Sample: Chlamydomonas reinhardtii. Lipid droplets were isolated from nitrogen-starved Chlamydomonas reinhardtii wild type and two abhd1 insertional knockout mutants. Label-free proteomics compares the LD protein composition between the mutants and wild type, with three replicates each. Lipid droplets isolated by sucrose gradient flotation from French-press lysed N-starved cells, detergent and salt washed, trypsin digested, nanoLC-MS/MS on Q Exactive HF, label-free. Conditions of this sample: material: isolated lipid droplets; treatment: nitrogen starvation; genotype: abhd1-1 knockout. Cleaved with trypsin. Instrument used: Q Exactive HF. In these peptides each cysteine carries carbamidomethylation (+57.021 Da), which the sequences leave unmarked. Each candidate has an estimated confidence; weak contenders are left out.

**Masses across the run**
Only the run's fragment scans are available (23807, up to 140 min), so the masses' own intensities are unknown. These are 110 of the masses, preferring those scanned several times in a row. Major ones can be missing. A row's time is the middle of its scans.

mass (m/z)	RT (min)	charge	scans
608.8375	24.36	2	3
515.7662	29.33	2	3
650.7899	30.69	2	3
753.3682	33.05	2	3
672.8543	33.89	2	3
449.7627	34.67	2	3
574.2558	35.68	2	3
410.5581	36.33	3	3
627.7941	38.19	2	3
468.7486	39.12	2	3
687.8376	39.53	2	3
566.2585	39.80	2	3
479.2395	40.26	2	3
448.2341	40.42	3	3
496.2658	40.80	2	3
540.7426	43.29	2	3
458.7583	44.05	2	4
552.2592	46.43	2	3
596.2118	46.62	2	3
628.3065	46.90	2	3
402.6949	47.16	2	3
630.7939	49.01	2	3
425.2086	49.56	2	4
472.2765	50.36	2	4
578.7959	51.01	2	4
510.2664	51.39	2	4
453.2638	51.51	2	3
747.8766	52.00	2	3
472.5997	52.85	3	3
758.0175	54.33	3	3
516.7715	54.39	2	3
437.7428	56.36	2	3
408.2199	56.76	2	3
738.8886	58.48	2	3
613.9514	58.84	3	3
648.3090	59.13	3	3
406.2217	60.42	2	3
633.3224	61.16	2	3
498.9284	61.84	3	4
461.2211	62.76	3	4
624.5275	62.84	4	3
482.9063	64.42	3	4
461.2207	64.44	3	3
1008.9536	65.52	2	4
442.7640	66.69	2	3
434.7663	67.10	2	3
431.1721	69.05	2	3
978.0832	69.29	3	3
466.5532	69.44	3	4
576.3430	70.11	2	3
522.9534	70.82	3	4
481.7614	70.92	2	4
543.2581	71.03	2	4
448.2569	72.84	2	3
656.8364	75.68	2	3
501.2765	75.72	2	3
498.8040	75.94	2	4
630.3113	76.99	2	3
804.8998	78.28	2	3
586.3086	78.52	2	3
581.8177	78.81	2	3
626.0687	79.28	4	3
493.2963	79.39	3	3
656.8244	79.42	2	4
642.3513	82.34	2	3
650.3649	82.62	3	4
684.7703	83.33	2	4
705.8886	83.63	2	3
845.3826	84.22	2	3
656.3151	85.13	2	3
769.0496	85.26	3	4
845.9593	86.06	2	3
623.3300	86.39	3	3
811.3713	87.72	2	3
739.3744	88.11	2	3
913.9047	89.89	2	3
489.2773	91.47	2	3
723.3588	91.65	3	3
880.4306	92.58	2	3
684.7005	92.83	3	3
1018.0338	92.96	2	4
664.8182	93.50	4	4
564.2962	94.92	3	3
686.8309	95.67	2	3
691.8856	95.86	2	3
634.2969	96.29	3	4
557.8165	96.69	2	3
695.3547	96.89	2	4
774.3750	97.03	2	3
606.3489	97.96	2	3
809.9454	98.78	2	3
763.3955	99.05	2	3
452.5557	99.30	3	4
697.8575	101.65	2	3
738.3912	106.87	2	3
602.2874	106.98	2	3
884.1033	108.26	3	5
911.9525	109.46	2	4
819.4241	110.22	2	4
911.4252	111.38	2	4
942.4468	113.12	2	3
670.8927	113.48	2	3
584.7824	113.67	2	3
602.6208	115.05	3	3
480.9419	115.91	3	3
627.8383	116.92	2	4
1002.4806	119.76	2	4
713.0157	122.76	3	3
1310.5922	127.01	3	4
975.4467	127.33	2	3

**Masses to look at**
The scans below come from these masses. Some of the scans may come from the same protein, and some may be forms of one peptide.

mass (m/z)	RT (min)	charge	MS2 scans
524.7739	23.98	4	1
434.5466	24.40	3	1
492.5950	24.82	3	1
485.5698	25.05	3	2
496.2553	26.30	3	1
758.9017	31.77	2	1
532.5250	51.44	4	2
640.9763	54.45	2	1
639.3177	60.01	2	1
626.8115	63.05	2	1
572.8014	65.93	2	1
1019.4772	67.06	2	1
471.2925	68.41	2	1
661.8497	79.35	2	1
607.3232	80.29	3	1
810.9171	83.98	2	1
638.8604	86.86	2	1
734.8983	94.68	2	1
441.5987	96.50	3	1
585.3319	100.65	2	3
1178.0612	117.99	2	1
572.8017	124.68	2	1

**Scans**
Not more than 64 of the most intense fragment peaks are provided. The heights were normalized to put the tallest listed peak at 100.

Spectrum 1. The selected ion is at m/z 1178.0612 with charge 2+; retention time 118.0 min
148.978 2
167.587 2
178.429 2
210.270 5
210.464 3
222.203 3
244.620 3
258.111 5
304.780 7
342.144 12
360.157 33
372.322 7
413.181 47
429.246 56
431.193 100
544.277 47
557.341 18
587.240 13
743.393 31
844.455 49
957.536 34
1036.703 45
Likeliest peptide: (-17.03)-QFTALQEETGM(+15.99)YITGEKPANK (prob. 90%)
Explained peaks:
  342.144 b3-H2O
  360.157 b3
  413.181 b4-H2O
  429.246 y4
  431.193 b4
  544.277 b5
  557.341 y5
  844.455 y8
  957.536 y9

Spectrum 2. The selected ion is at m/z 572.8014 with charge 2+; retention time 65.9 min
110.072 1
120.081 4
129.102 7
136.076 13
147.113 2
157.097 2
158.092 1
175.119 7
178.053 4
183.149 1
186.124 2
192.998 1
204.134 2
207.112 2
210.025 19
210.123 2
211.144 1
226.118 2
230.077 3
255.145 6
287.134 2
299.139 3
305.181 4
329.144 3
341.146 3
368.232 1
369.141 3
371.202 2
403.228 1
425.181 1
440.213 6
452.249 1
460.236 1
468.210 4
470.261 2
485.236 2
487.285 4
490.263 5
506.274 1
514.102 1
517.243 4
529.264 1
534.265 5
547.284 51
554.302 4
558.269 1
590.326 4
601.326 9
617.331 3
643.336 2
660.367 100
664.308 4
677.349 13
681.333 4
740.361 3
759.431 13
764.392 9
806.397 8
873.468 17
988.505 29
Likeliest peptide: GVDNVLGSVER (prob. 99%)
Explained peaks:
  129.102 a2
  157.097 b2
  158.092 y1-NH3
  175.119 y1
  230.077 int(DN)
  287.134 y2-NH3
  329.144 int(VDN)
  369.141 b4-NH3
  403.228 y3
  468.210 b5-NH3
  485.236 b5
  490.263 y4
  547.284 y5
  643.336 y6-NH3
  660.367 y6
  759.431 y7
  988.505 y9

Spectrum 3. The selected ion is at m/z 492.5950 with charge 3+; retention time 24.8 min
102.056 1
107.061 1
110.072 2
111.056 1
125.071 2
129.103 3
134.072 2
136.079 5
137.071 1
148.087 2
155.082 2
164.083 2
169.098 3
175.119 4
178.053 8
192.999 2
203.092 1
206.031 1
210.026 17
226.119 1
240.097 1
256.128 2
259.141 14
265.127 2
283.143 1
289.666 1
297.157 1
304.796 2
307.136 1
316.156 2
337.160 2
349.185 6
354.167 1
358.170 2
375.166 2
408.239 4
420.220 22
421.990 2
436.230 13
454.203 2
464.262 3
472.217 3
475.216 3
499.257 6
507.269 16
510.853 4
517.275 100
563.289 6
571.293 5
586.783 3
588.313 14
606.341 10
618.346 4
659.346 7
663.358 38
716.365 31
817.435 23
Likeliest peptide: AAGHVAVGPGAAPASSR (prob. 99%)
Explained peaks:
  110.072 immonium H
  125.071 b2-H2O
  155.082 int(GP)
  169.098 int(AP)
  175.119 y1
  226.119 int(PGA)
  256.128 int(PAS)
  259.141 y5++
  283.143 int(GPGA)
  297.157 int(PGAA)
  337.160 b4
  349.185 y3
  408.239 a5
  420.220 y4
  436.230 b5
  499.257 y5-H2O
  507.269 b6
  517.275 y5
  571.293 y6-NH3
  588.313 y6
  606.341 b7
  659.346 y7
  663.358 b8
  716.365 y8
  817.435 b10

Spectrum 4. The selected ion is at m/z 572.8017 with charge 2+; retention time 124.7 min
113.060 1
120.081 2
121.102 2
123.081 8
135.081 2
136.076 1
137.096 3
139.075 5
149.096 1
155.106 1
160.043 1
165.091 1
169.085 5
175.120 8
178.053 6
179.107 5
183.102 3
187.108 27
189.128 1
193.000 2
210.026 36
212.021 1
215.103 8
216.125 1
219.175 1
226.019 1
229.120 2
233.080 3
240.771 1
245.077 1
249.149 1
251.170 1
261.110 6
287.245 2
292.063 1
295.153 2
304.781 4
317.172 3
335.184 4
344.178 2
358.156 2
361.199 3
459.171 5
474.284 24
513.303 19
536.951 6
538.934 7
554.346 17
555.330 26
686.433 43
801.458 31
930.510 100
Likeliest peptide: DVEDLVLWR (prob. 99%)
Explained peaks:
  175.120 y1
  187.108 a2
  215.103 b2
  229.120 int(VE)
  245.077 int(ED)
  344.178 y2-NH3
  361.199 y2
  459.171 b4
  474.284 y3
  686.433 y5
  801.458 y6
  930.510 y7

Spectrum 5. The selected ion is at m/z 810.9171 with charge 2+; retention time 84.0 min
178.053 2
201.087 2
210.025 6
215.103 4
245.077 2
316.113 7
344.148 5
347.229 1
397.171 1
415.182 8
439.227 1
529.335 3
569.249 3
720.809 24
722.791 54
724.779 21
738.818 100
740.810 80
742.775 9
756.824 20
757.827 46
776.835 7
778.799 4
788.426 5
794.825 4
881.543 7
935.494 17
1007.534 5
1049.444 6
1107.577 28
Likeliest peptide: VDEAVTAFNNNVLSK (prob. 90%)
Explained peaks:
  215.103 b2
  344.148 b3
  347.229 y3
  397.171 b4-H2O
  415.182 b4
  788.426 y7
  935.494 y8
  1107.577 y10

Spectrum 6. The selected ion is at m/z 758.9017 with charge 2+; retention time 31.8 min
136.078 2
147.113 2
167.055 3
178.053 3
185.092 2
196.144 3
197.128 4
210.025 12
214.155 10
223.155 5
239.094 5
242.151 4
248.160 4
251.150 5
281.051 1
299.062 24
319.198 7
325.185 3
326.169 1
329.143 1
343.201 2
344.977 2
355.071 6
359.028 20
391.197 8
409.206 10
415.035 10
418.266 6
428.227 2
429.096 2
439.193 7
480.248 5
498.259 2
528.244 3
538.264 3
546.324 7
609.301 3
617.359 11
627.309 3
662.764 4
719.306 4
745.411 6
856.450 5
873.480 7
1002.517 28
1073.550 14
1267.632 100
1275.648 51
Likeliest peptide: QLTTAEQQAQVATK (prob. 99%)
Explained peaks:
  147.113 y1
  214.155 a2
  242.151 b2
  248.160 y2
  319.198 y3
  325.185 b3-H2O
  326.169 b3-NH3
  329.143 int(AEQ)
  343.201 b3
  418.266 y4
  498.259 b5-NH3
  546.324 y5
  617.359 y6
  627.309 b6-NH3
  745.411 y7
  856.450 y8-NH3
  873.480 y8
  1002.517 y9
  1073.550 y10
  1275.648 y12

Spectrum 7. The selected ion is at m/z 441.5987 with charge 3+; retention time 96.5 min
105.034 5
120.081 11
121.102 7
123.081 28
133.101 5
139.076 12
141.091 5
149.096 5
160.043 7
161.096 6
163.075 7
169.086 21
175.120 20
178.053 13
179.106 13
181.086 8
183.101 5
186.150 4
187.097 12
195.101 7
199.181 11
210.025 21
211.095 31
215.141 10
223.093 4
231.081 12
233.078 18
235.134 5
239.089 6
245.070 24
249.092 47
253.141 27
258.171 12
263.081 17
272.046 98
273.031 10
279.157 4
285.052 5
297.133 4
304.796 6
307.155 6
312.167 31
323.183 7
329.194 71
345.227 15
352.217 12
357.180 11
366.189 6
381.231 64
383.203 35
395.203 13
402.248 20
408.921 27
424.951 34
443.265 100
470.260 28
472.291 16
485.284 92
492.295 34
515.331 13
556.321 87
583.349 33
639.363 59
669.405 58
Likeliest peptide: LIENIALAGVPGR (prob. 99%)
Explained peaks:
  175.120 y1
  199.181 a2
  312.167 y3-NH3
  329.194 y3
  357.180 int(IEN)
  470.260 b4
  485.284 y5
  556.321 y6
  583.349 b5
  669.405 y7

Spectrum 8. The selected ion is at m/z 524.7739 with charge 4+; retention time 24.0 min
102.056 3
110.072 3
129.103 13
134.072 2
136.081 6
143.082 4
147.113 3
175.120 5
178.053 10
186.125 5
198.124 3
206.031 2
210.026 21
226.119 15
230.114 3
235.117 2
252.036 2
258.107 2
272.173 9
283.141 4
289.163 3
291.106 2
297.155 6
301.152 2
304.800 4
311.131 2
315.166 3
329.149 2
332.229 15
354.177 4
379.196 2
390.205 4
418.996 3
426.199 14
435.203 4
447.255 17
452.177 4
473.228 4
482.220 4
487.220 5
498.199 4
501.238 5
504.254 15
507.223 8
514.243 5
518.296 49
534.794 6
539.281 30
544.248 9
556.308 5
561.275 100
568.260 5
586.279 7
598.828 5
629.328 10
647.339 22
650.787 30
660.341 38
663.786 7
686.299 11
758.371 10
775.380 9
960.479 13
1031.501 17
Likeliest peptide: AAPQAELKQQAGQQEADGKK (prob. 90%)
Explained peaks:
  102.056 immonium E
  129.103 y1-H2O
  143.082 b2
  147.113 y1
  297.155 int(APQ)
  301.152 int(DGK)
  315.166 y6-H2O++
  332.229 y3
  379.196 y7-H2O++
  426.199 int(PQAE)
  447.255 y4
  518.296 y5
  539.281 int(PQAEL)
  629.328 y6-H2O
  647.339 y6
  758.371 y7-NH3
  775.380 y7
  960.479 y9
  1031.501 y10

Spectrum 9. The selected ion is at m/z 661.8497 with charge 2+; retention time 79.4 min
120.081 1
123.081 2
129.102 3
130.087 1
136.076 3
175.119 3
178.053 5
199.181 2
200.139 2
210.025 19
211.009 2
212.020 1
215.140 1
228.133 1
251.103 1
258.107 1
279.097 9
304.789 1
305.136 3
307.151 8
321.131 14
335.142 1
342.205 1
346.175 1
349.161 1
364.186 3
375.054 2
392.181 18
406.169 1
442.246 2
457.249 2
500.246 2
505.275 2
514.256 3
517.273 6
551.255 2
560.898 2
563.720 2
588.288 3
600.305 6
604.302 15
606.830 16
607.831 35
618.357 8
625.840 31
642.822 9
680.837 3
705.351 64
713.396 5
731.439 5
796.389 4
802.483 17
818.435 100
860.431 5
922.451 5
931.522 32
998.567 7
Likeliest peptide: YDLIITSPSGTR (prob. 99%)
Explained peaks:
  136.076 immonium Y
  175.119 y1
  215.140 int(IT)
  251.103 a2
  279.097 b2
  342.205 int(DLI)
  364.186 a3
  392.181 b3
  500.246 y5-NH3
  517.273 y5
  604.302 y6
  618.357 b5
  705.351 y7
  818.435 y8
  931.522 y9

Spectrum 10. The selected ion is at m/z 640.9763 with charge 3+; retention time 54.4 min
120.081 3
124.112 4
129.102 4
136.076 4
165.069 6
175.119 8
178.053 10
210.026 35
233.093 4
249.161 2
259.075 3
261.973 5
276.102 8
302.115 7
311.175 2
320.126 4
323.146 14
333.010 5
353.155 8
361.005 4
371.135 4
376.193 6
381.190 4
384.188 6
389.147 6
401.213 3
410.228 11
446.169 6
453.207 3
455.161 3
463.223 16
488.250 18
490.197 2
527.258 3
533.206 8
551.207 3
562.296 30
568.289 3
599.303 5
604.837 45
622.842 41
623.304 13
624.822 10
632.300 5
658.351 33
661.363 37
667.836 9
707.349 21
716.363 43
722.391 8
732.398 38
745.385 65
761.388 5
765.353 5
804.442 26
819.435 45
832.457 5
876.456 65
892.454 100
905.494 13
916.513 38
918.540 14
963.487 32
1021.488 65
Likeliest peptide: M(+15.99)QVDPANKEFSGISPER (prob. 99%)
Explained peaks:
  120.081 immonium F
  175.119 y1
  259.075 b2-NH3
  276.102 b2
  384.188 y3-NH3
  401.213 y3
  488.250 y4
  490.197 b4
  623.304 y11-H2O++
  632.300 b11++
  658.351 y6
  667.836 y12++
  707.349 y13-H2O++
  716.363 y13++
  745.385 y7
  765.353 y14-NH3++
  892.454 y8
  1021.488 y9

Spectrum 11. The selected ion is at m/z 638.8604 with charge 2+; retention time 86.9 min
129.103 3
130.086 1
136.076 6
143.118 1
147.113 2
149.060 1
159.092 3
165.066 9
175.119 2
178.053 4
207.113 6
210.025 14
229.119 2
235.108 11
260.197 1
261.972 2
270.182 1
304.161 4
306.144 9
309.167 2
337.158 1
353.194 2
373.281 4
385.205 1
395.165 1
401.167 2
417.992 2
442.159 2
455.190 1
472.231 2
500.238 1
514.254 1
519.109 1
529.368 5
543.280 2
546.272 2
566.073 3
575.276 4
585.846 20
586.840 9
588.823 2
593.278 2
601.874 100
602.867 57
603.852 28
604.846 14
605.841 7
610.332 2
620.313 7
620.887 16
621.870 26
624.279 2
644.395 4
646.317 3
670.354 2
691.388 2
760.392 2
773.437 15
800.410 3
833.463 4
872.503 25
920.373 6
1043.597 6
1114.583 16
Likeliest peptide: YAAVVEDGVLLK (prob. 99%)
Explained peaks:
  129.103 y1-H2O
  130.086 y1-NH3
  136.076 immonium Y
  147.113 y1
  207.113 a2
  235.108 b2
  260.197 y2
  306.144 b3
  373.281 y3
  529.368 y5
  644.395 y6
  773.437 y7
  872.503 y8

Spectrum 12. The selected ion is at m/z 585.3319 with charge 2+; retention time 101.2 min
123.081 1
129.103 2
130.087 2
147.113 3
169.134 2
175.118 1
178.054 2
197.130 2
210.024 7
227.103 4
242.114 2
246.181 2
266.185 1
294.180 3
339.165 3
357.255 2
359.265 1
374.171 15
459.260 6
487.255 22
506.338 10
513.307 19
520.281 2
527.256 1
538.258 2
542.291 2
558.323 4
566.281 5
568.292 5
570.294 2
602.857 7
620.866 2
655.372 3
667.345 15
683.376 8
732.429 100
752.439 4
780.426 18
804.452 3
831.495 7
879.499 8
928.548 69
Likeliest peptide: SGPPVPEFLVK (prob. 99%)
Explained peaks:
  129.103 y1-H2O
  130.087 y1-NH3
  147.113 y1
  169.134 int(PV-CO)
  197.130 int(PV)
  227.103 int(PE)
  242.114 b3
  246.181 y2
  294.180 int(PPV)
  339.165 b4
  359.265 y3
  374.171 int(PEF)
  487.255 int(PEFL)
  506.338 y4
  513.307 y9++
  570.294 int(PVPEF)
  667.345 int(PPVPEF)
  683.376 int(PVPEFL)
  732.429 y6
  831.495 y7
  928.548 y8

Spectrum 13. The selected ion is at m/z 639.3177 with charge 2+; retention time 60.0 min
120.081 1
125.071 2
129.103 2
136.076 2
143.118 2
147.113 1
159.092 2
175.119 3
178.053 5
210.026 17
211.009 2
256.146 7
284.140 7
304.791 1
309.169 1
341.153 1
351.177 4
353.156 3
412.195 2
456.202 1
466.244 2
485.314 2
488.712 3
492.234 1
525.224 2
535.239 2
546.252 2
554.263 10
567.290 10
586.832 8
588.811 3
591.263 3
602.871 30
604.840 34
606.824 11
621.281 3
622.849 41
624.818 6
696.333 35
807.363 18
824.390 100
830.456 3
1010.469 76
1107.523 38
Likeliest peptide: VAPWQETQYR (prob. 99%)
Explained peaks:
  136.076 immonium Y
  143.118 a2
  159.092 immonium W
  175.119 y1
  256.146 int(PW-CO)
  284.140 int(PW)
  466.244 y3
  554.263 y8++
  567.290 y4
  696.333 y5
  807.363 y6-NH3
  824.390 y6
  1010.469 y7
  1107.523 y8

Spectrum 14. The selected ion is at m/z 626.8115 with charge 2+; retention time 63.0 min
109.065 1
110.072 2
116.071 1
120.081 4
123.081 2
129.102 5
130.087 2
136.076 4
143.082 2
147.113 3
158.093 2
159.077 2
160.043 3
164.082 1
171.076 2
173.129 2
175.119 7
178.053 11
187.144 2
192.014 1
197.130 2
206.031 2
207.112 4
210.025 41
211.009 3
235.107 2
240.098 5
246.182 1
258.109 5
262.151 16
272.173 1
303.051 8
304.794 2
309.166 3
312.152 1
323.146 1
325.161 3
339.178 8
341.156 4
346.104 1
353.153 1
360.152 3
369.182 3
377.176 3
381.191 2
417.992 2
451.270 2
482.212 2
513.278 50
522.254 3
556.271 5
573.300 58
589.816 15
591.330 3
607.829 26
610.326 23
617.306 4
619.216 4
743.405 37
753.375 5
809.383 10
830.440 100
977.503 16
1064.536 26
Likeliest peptide: STSFSGLPVDSR (prob. 99%)
Explained peaks:
  120.081 immonium F
  158.093 y1-NH3
  171.076 b2-H2O
  175.119 y1
  197.130 int(PV)
  207.112 int(SF-CO)
  235.107 int(SF)
  258.109 b3-H2O
  262.151 y2
  360.152 y3-NH3
  377.176 y3
  556.271 y5-NH3
  573.300 y5
  743.405 y7
  830.440 y8
  977.503 y9
  1064.536 y10

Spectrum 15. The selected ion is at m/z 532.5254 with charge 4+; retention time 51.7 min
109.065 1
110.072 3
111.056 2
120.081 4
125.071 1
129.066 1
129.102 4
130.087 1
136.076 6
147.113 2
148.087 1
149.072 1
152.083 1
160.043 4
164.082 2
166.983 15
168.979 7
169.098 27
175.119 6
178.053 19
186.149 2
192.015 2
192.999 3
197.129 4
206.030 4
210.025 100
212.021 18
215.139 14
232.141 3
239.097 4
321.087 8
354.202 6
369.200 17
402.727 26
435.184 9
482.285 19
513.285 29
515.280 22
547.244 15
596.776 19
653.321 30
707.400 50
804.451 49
Likeliest peptide: EITM(+15.99)DHRPDVLPPQLHGR (prob. 90%)
Explained peaks:
  110.072 immonium H
  175.119 y1
  215.139 a2
  232.141 y2
  354.202 y6++
  369.200 y3
  402.727 y7++
  482.285 y4
  547.244 b9-H2O++
  596.776 b10-H2O++
  653.321 b11-H2O++
  707.400 y6
  804.451 y7

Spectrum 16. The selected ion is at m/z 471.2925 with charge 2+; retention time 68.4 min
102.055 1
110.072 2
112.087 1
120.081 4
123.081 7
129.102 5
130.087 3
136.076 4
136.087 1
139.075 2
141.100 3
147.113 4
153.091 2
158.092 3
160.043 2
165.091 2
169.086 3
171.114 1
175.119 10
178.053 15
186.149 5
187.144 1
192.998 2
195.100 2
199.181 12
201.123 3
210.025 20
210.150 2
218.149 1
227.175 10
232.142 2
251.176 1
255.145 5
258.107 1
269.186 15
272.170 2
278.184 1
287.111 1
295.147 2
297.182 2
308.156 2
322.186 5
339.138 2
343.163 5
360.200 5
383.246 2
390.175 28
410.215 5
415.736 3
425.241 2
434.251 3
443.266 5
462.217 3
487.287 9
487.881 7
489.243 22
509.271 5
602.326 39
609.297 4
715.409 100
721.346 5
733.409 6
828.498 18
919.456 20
Likeliest peptide: ILLLEQGR (prob. 98%)
Explained peaks:
  102.055 immonium E
  112.087 immonium R-NH3
  158.092 y1-NH3
  175.119 y1
  199.181 a2
  227.175 b2
  232.142 y2
  258.107 int(EQ)
  360.200 y3
  489.243 y4
  602.326 y5
  715.409 y6
  828.498 y7

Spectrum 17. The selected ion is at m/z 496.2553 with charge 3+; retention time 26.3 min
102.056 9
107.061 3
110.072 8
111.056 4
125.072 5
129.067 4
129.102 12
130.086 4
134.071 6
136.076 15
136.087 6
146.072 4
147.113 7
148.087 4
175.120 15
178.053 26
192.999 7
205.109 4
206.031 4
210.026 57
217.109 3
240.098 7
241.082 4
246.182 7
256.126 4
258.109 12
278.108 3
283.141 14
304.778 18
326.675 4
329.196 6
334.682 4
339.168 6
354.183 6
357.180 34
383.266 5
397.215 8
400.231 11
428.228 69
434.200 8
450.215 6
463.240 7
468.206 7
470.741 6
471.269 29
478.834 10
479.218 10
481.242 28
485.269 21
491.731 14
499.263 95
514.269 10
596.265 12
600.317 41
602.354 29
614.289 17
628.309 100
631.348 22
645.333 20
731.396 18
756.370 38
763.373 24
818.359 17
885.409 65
Likeliest peptide: RAEAAEQEVQEVK (prob. 99%)
Explained peaks:
  102.056 immonium E
  129.102 y1-H2O
  130.086 y1-NH3
  147.113 y1
  240.098 int(EQ-H2O)
  246.182 y2
  258.109 int(EQ)
  329.196 a3
  339.168 int(QEV-H2O)
  357.180 int(QEV)
  400.231 a4
  428.228 b4
  434.200 b8-H2O++
  471.269 a5
  485.269 y4-H2O
  499.263 b5
  600.317 a6
  602.354 y5
  628.309 b6
  731.396 y6
  756.370 b7
  885.409 b8

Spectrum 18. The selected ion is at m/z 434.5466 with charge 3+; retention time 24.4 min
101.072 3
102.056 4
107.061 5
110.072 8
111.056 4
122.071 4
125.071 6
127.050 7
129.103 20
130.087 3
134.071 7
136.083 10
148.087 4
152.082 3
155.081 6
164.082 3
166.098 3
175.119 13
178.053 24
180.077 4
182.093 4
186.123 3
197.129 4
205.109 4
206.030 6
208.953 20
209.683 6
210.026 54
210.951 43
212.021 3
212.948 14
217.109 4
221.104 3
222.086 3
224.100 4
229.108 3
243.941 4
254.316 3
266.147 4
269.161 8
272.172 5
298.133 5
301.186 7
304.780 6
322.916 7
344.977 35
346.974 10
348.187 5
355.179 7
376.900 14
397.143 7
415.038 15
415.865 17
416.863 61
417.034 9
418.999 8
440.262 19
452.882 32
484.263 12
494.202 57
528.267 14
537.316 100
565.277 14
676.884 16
Likeliest peptide: GDPSGDHVPPAPR (prob. 35%)
Explained peaks:
  110.072 immonium H
  175.119 y1
  269.161 y5++
  272.172 y2
  440.262 y4
  537.316 y5

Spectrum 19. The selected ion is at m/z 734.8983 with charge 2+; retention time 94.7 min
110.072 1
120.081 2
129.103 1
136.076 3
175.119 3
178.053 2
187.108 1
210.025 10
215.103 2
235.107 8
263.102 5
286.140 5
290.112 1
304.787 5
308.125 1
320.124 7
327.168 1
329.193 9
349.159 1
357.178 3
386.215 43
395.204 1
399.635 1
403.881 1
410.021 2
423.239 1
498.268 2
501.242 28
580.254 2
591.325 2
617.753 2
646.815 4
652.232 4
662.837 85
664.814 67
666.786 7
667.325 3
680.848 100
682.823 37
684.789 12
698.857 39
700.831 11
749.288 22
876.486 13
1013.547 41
Likeliest peptide: DVAAVHTLAAFTPR (prob. 90%)
Explained peaks:
  110.072 immonium H
  120.081 immonium F
  175.119 y1
  187.108 a2
  215.103 b2
  286.140 b3
  357.178 b4
  498.268 y9-H2O++
  591.325 y5
  876.486 y8
  1013.547 y9

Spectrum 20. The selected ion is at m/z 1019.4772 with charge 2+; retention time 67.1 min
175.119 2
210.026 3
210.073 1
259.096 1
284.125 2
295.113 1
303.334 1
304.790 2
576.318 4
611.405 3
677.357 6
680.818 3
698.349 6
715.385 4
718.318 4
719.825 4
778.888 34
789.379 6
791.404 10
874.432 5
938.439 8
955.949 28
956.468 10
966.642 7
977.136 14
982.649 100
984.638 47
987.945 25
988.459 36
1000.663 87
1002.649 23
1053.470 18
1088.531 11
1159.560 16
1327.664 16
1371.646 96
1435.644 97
Likeliest peptide: no peptide assigned

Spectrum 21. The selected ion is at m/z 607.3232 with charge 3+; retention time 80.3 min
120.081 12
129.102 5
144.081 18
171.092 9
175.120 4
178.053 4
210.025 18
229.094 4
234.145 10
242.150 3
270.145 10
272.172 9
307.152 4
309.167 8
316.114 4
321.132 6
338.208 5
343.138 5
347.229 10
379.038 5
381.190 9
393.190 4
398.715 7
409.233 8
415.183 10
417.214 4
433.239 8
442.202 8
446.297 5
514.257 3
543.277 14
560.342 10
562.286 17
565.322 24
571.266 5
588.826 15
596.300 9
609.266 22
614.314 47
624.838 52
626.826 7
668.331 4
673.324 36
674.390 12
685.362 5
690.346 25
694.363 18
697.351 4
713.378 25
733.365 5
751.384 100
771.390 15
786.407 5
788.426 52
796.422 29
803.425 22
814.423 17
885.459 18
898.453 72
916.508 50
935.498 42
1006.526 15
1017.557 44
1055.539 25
Against scan 5, this peptide measures about 199.13 Da heavier. Recurring here: scan 5's y3, y7 and y8. Shifted by that mass: that scan's b3 to 543.277 (b5 here), b4 to 614.314 (b6 here).
Likeliest peptide: AKVDEAVTAFNNNVLSK (prob. 99%)
Explained peaks:
  120.081 immonium F
  129.102 y1-H2O
  234.145 y2
  316.114 int(DEA)
  343.138 int(NNN)
  347.229 y3
  398.715 b8-H2O++
  415.183 int(VDEA)
  442.202 int(NNNV)
  446.297 y4
  543.277 b5
  560.342 y5
  596.300 b6-H2O
  614.314 b6
  674.390 y6
  713.378 b7
  771.390 y7-NH3
  788.426 y7
  796.422 b8-H2O
  814.423 b8
  885.459 b9
  935.498 y8
  1006.526 y9

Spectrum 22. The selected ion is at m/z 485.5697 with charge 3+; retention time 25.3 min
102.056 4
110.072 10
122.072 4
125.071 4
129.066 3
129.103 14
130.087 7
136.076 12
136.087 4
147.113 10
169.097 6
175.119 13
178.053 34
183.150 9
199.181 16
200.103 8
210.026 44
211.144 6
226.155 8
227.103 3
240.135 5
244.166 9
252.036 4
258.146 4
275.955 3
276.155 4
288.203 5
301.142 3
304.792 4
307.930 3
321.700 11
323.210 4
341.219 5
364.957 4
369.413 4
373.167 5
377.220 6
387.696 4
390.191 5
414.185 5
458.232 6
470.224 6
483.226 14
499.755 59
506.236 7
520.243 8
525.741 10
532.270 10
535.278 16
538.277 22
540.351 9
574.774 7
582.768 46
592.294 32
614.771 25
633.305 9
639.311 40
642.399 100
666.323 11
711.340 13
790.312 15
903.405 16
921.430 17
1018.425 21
Likeliest peptide: unidentified

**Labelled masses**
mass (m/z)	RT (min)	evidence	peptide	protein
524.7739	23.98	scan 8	AAPQAELKQQAGQQEADGKK	Nitroreductase domain-containing protein (A0A2K3DBM0)
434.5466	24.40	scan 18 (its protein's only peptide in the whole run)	GDPSGDHVPPAPR (only a guess)	Thioredoxin domain-containing protein (A0A2K3E434), if the peptide is right (rests on one peptide)
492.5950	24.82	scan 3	AAGHVAVGPGAAPASSR	Alpha-1,3-glucosyltransferase (A0A2K3DFW7)
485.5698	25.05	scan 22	unknown	-
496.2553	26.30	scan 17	RAEAAEQEVQEVK	Uncharacterized protein (A0A2K3DKP4)
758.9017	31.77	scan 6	QLTTAEQQAQVATK	Uncharacterized protein (A0A2K3DKP4)
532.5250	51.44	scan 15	EITM(+15.99)DHRPDVLPPQLHGR	Uncharacterized protein (A8J3C5)
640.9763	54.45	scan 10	M(+15.99)QVDPANKEFSGISPER	Dolichyl-diphosphooligosaccharide--protein glycosyltransferase subunit DAD1 (A8I3Q3)
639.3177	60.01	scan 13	VAPWQETQYR	Uncharacterized protein (A8J3C5)
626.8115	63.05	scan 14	STSFSGLPVDSR	Alpha-1,3-glucosyltransferase (A0A2K3DFW7)
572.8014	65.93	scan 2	GVDNVLGSVER	3-beta hydroxysteroid dehydrogenase/isomerase domain-containing protein (A0A2K3D6E2)
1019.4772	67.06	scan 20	unknown	-
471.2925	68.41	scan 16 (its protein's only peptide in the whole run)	ILLLEQGR	Uncharacterized protein (A0A2K3DUU4) (rests on one peptide)
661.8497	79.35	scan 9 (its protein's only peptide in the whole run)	YDLIITSPSGTR	GOLD domain-containing protein (A0A2K3CQZ4) (rests on one peptide)
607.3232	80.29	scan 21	AKVDEAVTAFNNNVLSK	Reticulon-like protein (A0A2K3DRI8)
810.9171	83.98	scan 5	VDEAVTAFNNNVLSK	Reticulon-like protein (A0A2K3DRI8)
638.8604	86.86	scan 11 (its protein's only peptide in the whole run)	YAAVVEDGVLLK	glutaredoxin-dependent peroxiredoxin (A8I7V2) (rests on one peptide)
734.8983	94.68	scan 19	DVAAVHTLAAFTPR	3-beta hydroxysteroid dehydrogenase/isomerase domain-containing protein (A0A2K3D6E2)
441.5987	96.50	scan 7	LIENIALAGVPGR	NADH:ubiquinone reductase (non-electrogenic) (A0A2K3CWA6)
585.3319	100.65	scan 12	SGPPVPEFLVK	Reticulon-like protein (A0A2K3DRI8)
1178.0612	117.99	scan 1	(-17.03)-QFTALQEETGM(+15.99)YITGEKPANK	ADP,ATP carrier protein (A8JID6)
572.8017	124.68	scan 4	DVEDLVLWR	Reticulon-like protein (A0A2K3DRI8)

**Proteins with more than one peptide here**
- Scans 2 and 19: 2 peptides of 3-beta hydroxysteroid dehydrogenase/isomerase domain-containing protein (CHLRE_12g547800v5, A0A2K3D6E2). These scans cover residues 58-68 and 179-192 of its 305 residues.
- Scans 3 and 14: 2 peptides of Alpha-1,3-glucosyltransferase (CHLRE_09g414250v5, A0A2K3DFW7). These scans cover residues 157-168 and 410-426 of its 619 residues.
- Scans 4, 5, 12 and 21: 4 peptides of Reticulon-like protein (CHLRE_06g308950v5, A0A2K3DRI8). These scans cover residues 18-26, 80-90 and 180-196 of its 209 residues.
- Scans 6 and 17: 2 peptides of Uncharacterized protein (CHLRE_07g341100v5, A0A2K3DKP4). These scans cover residues 48-74 of its 160 residues.
- Scans 13 and 15: 2 peptides of Uncharacterized protein (CHLRE_16g673505v5, A8J3C5). These scans cover residues 2-11 and 26-43 of its 183 residues.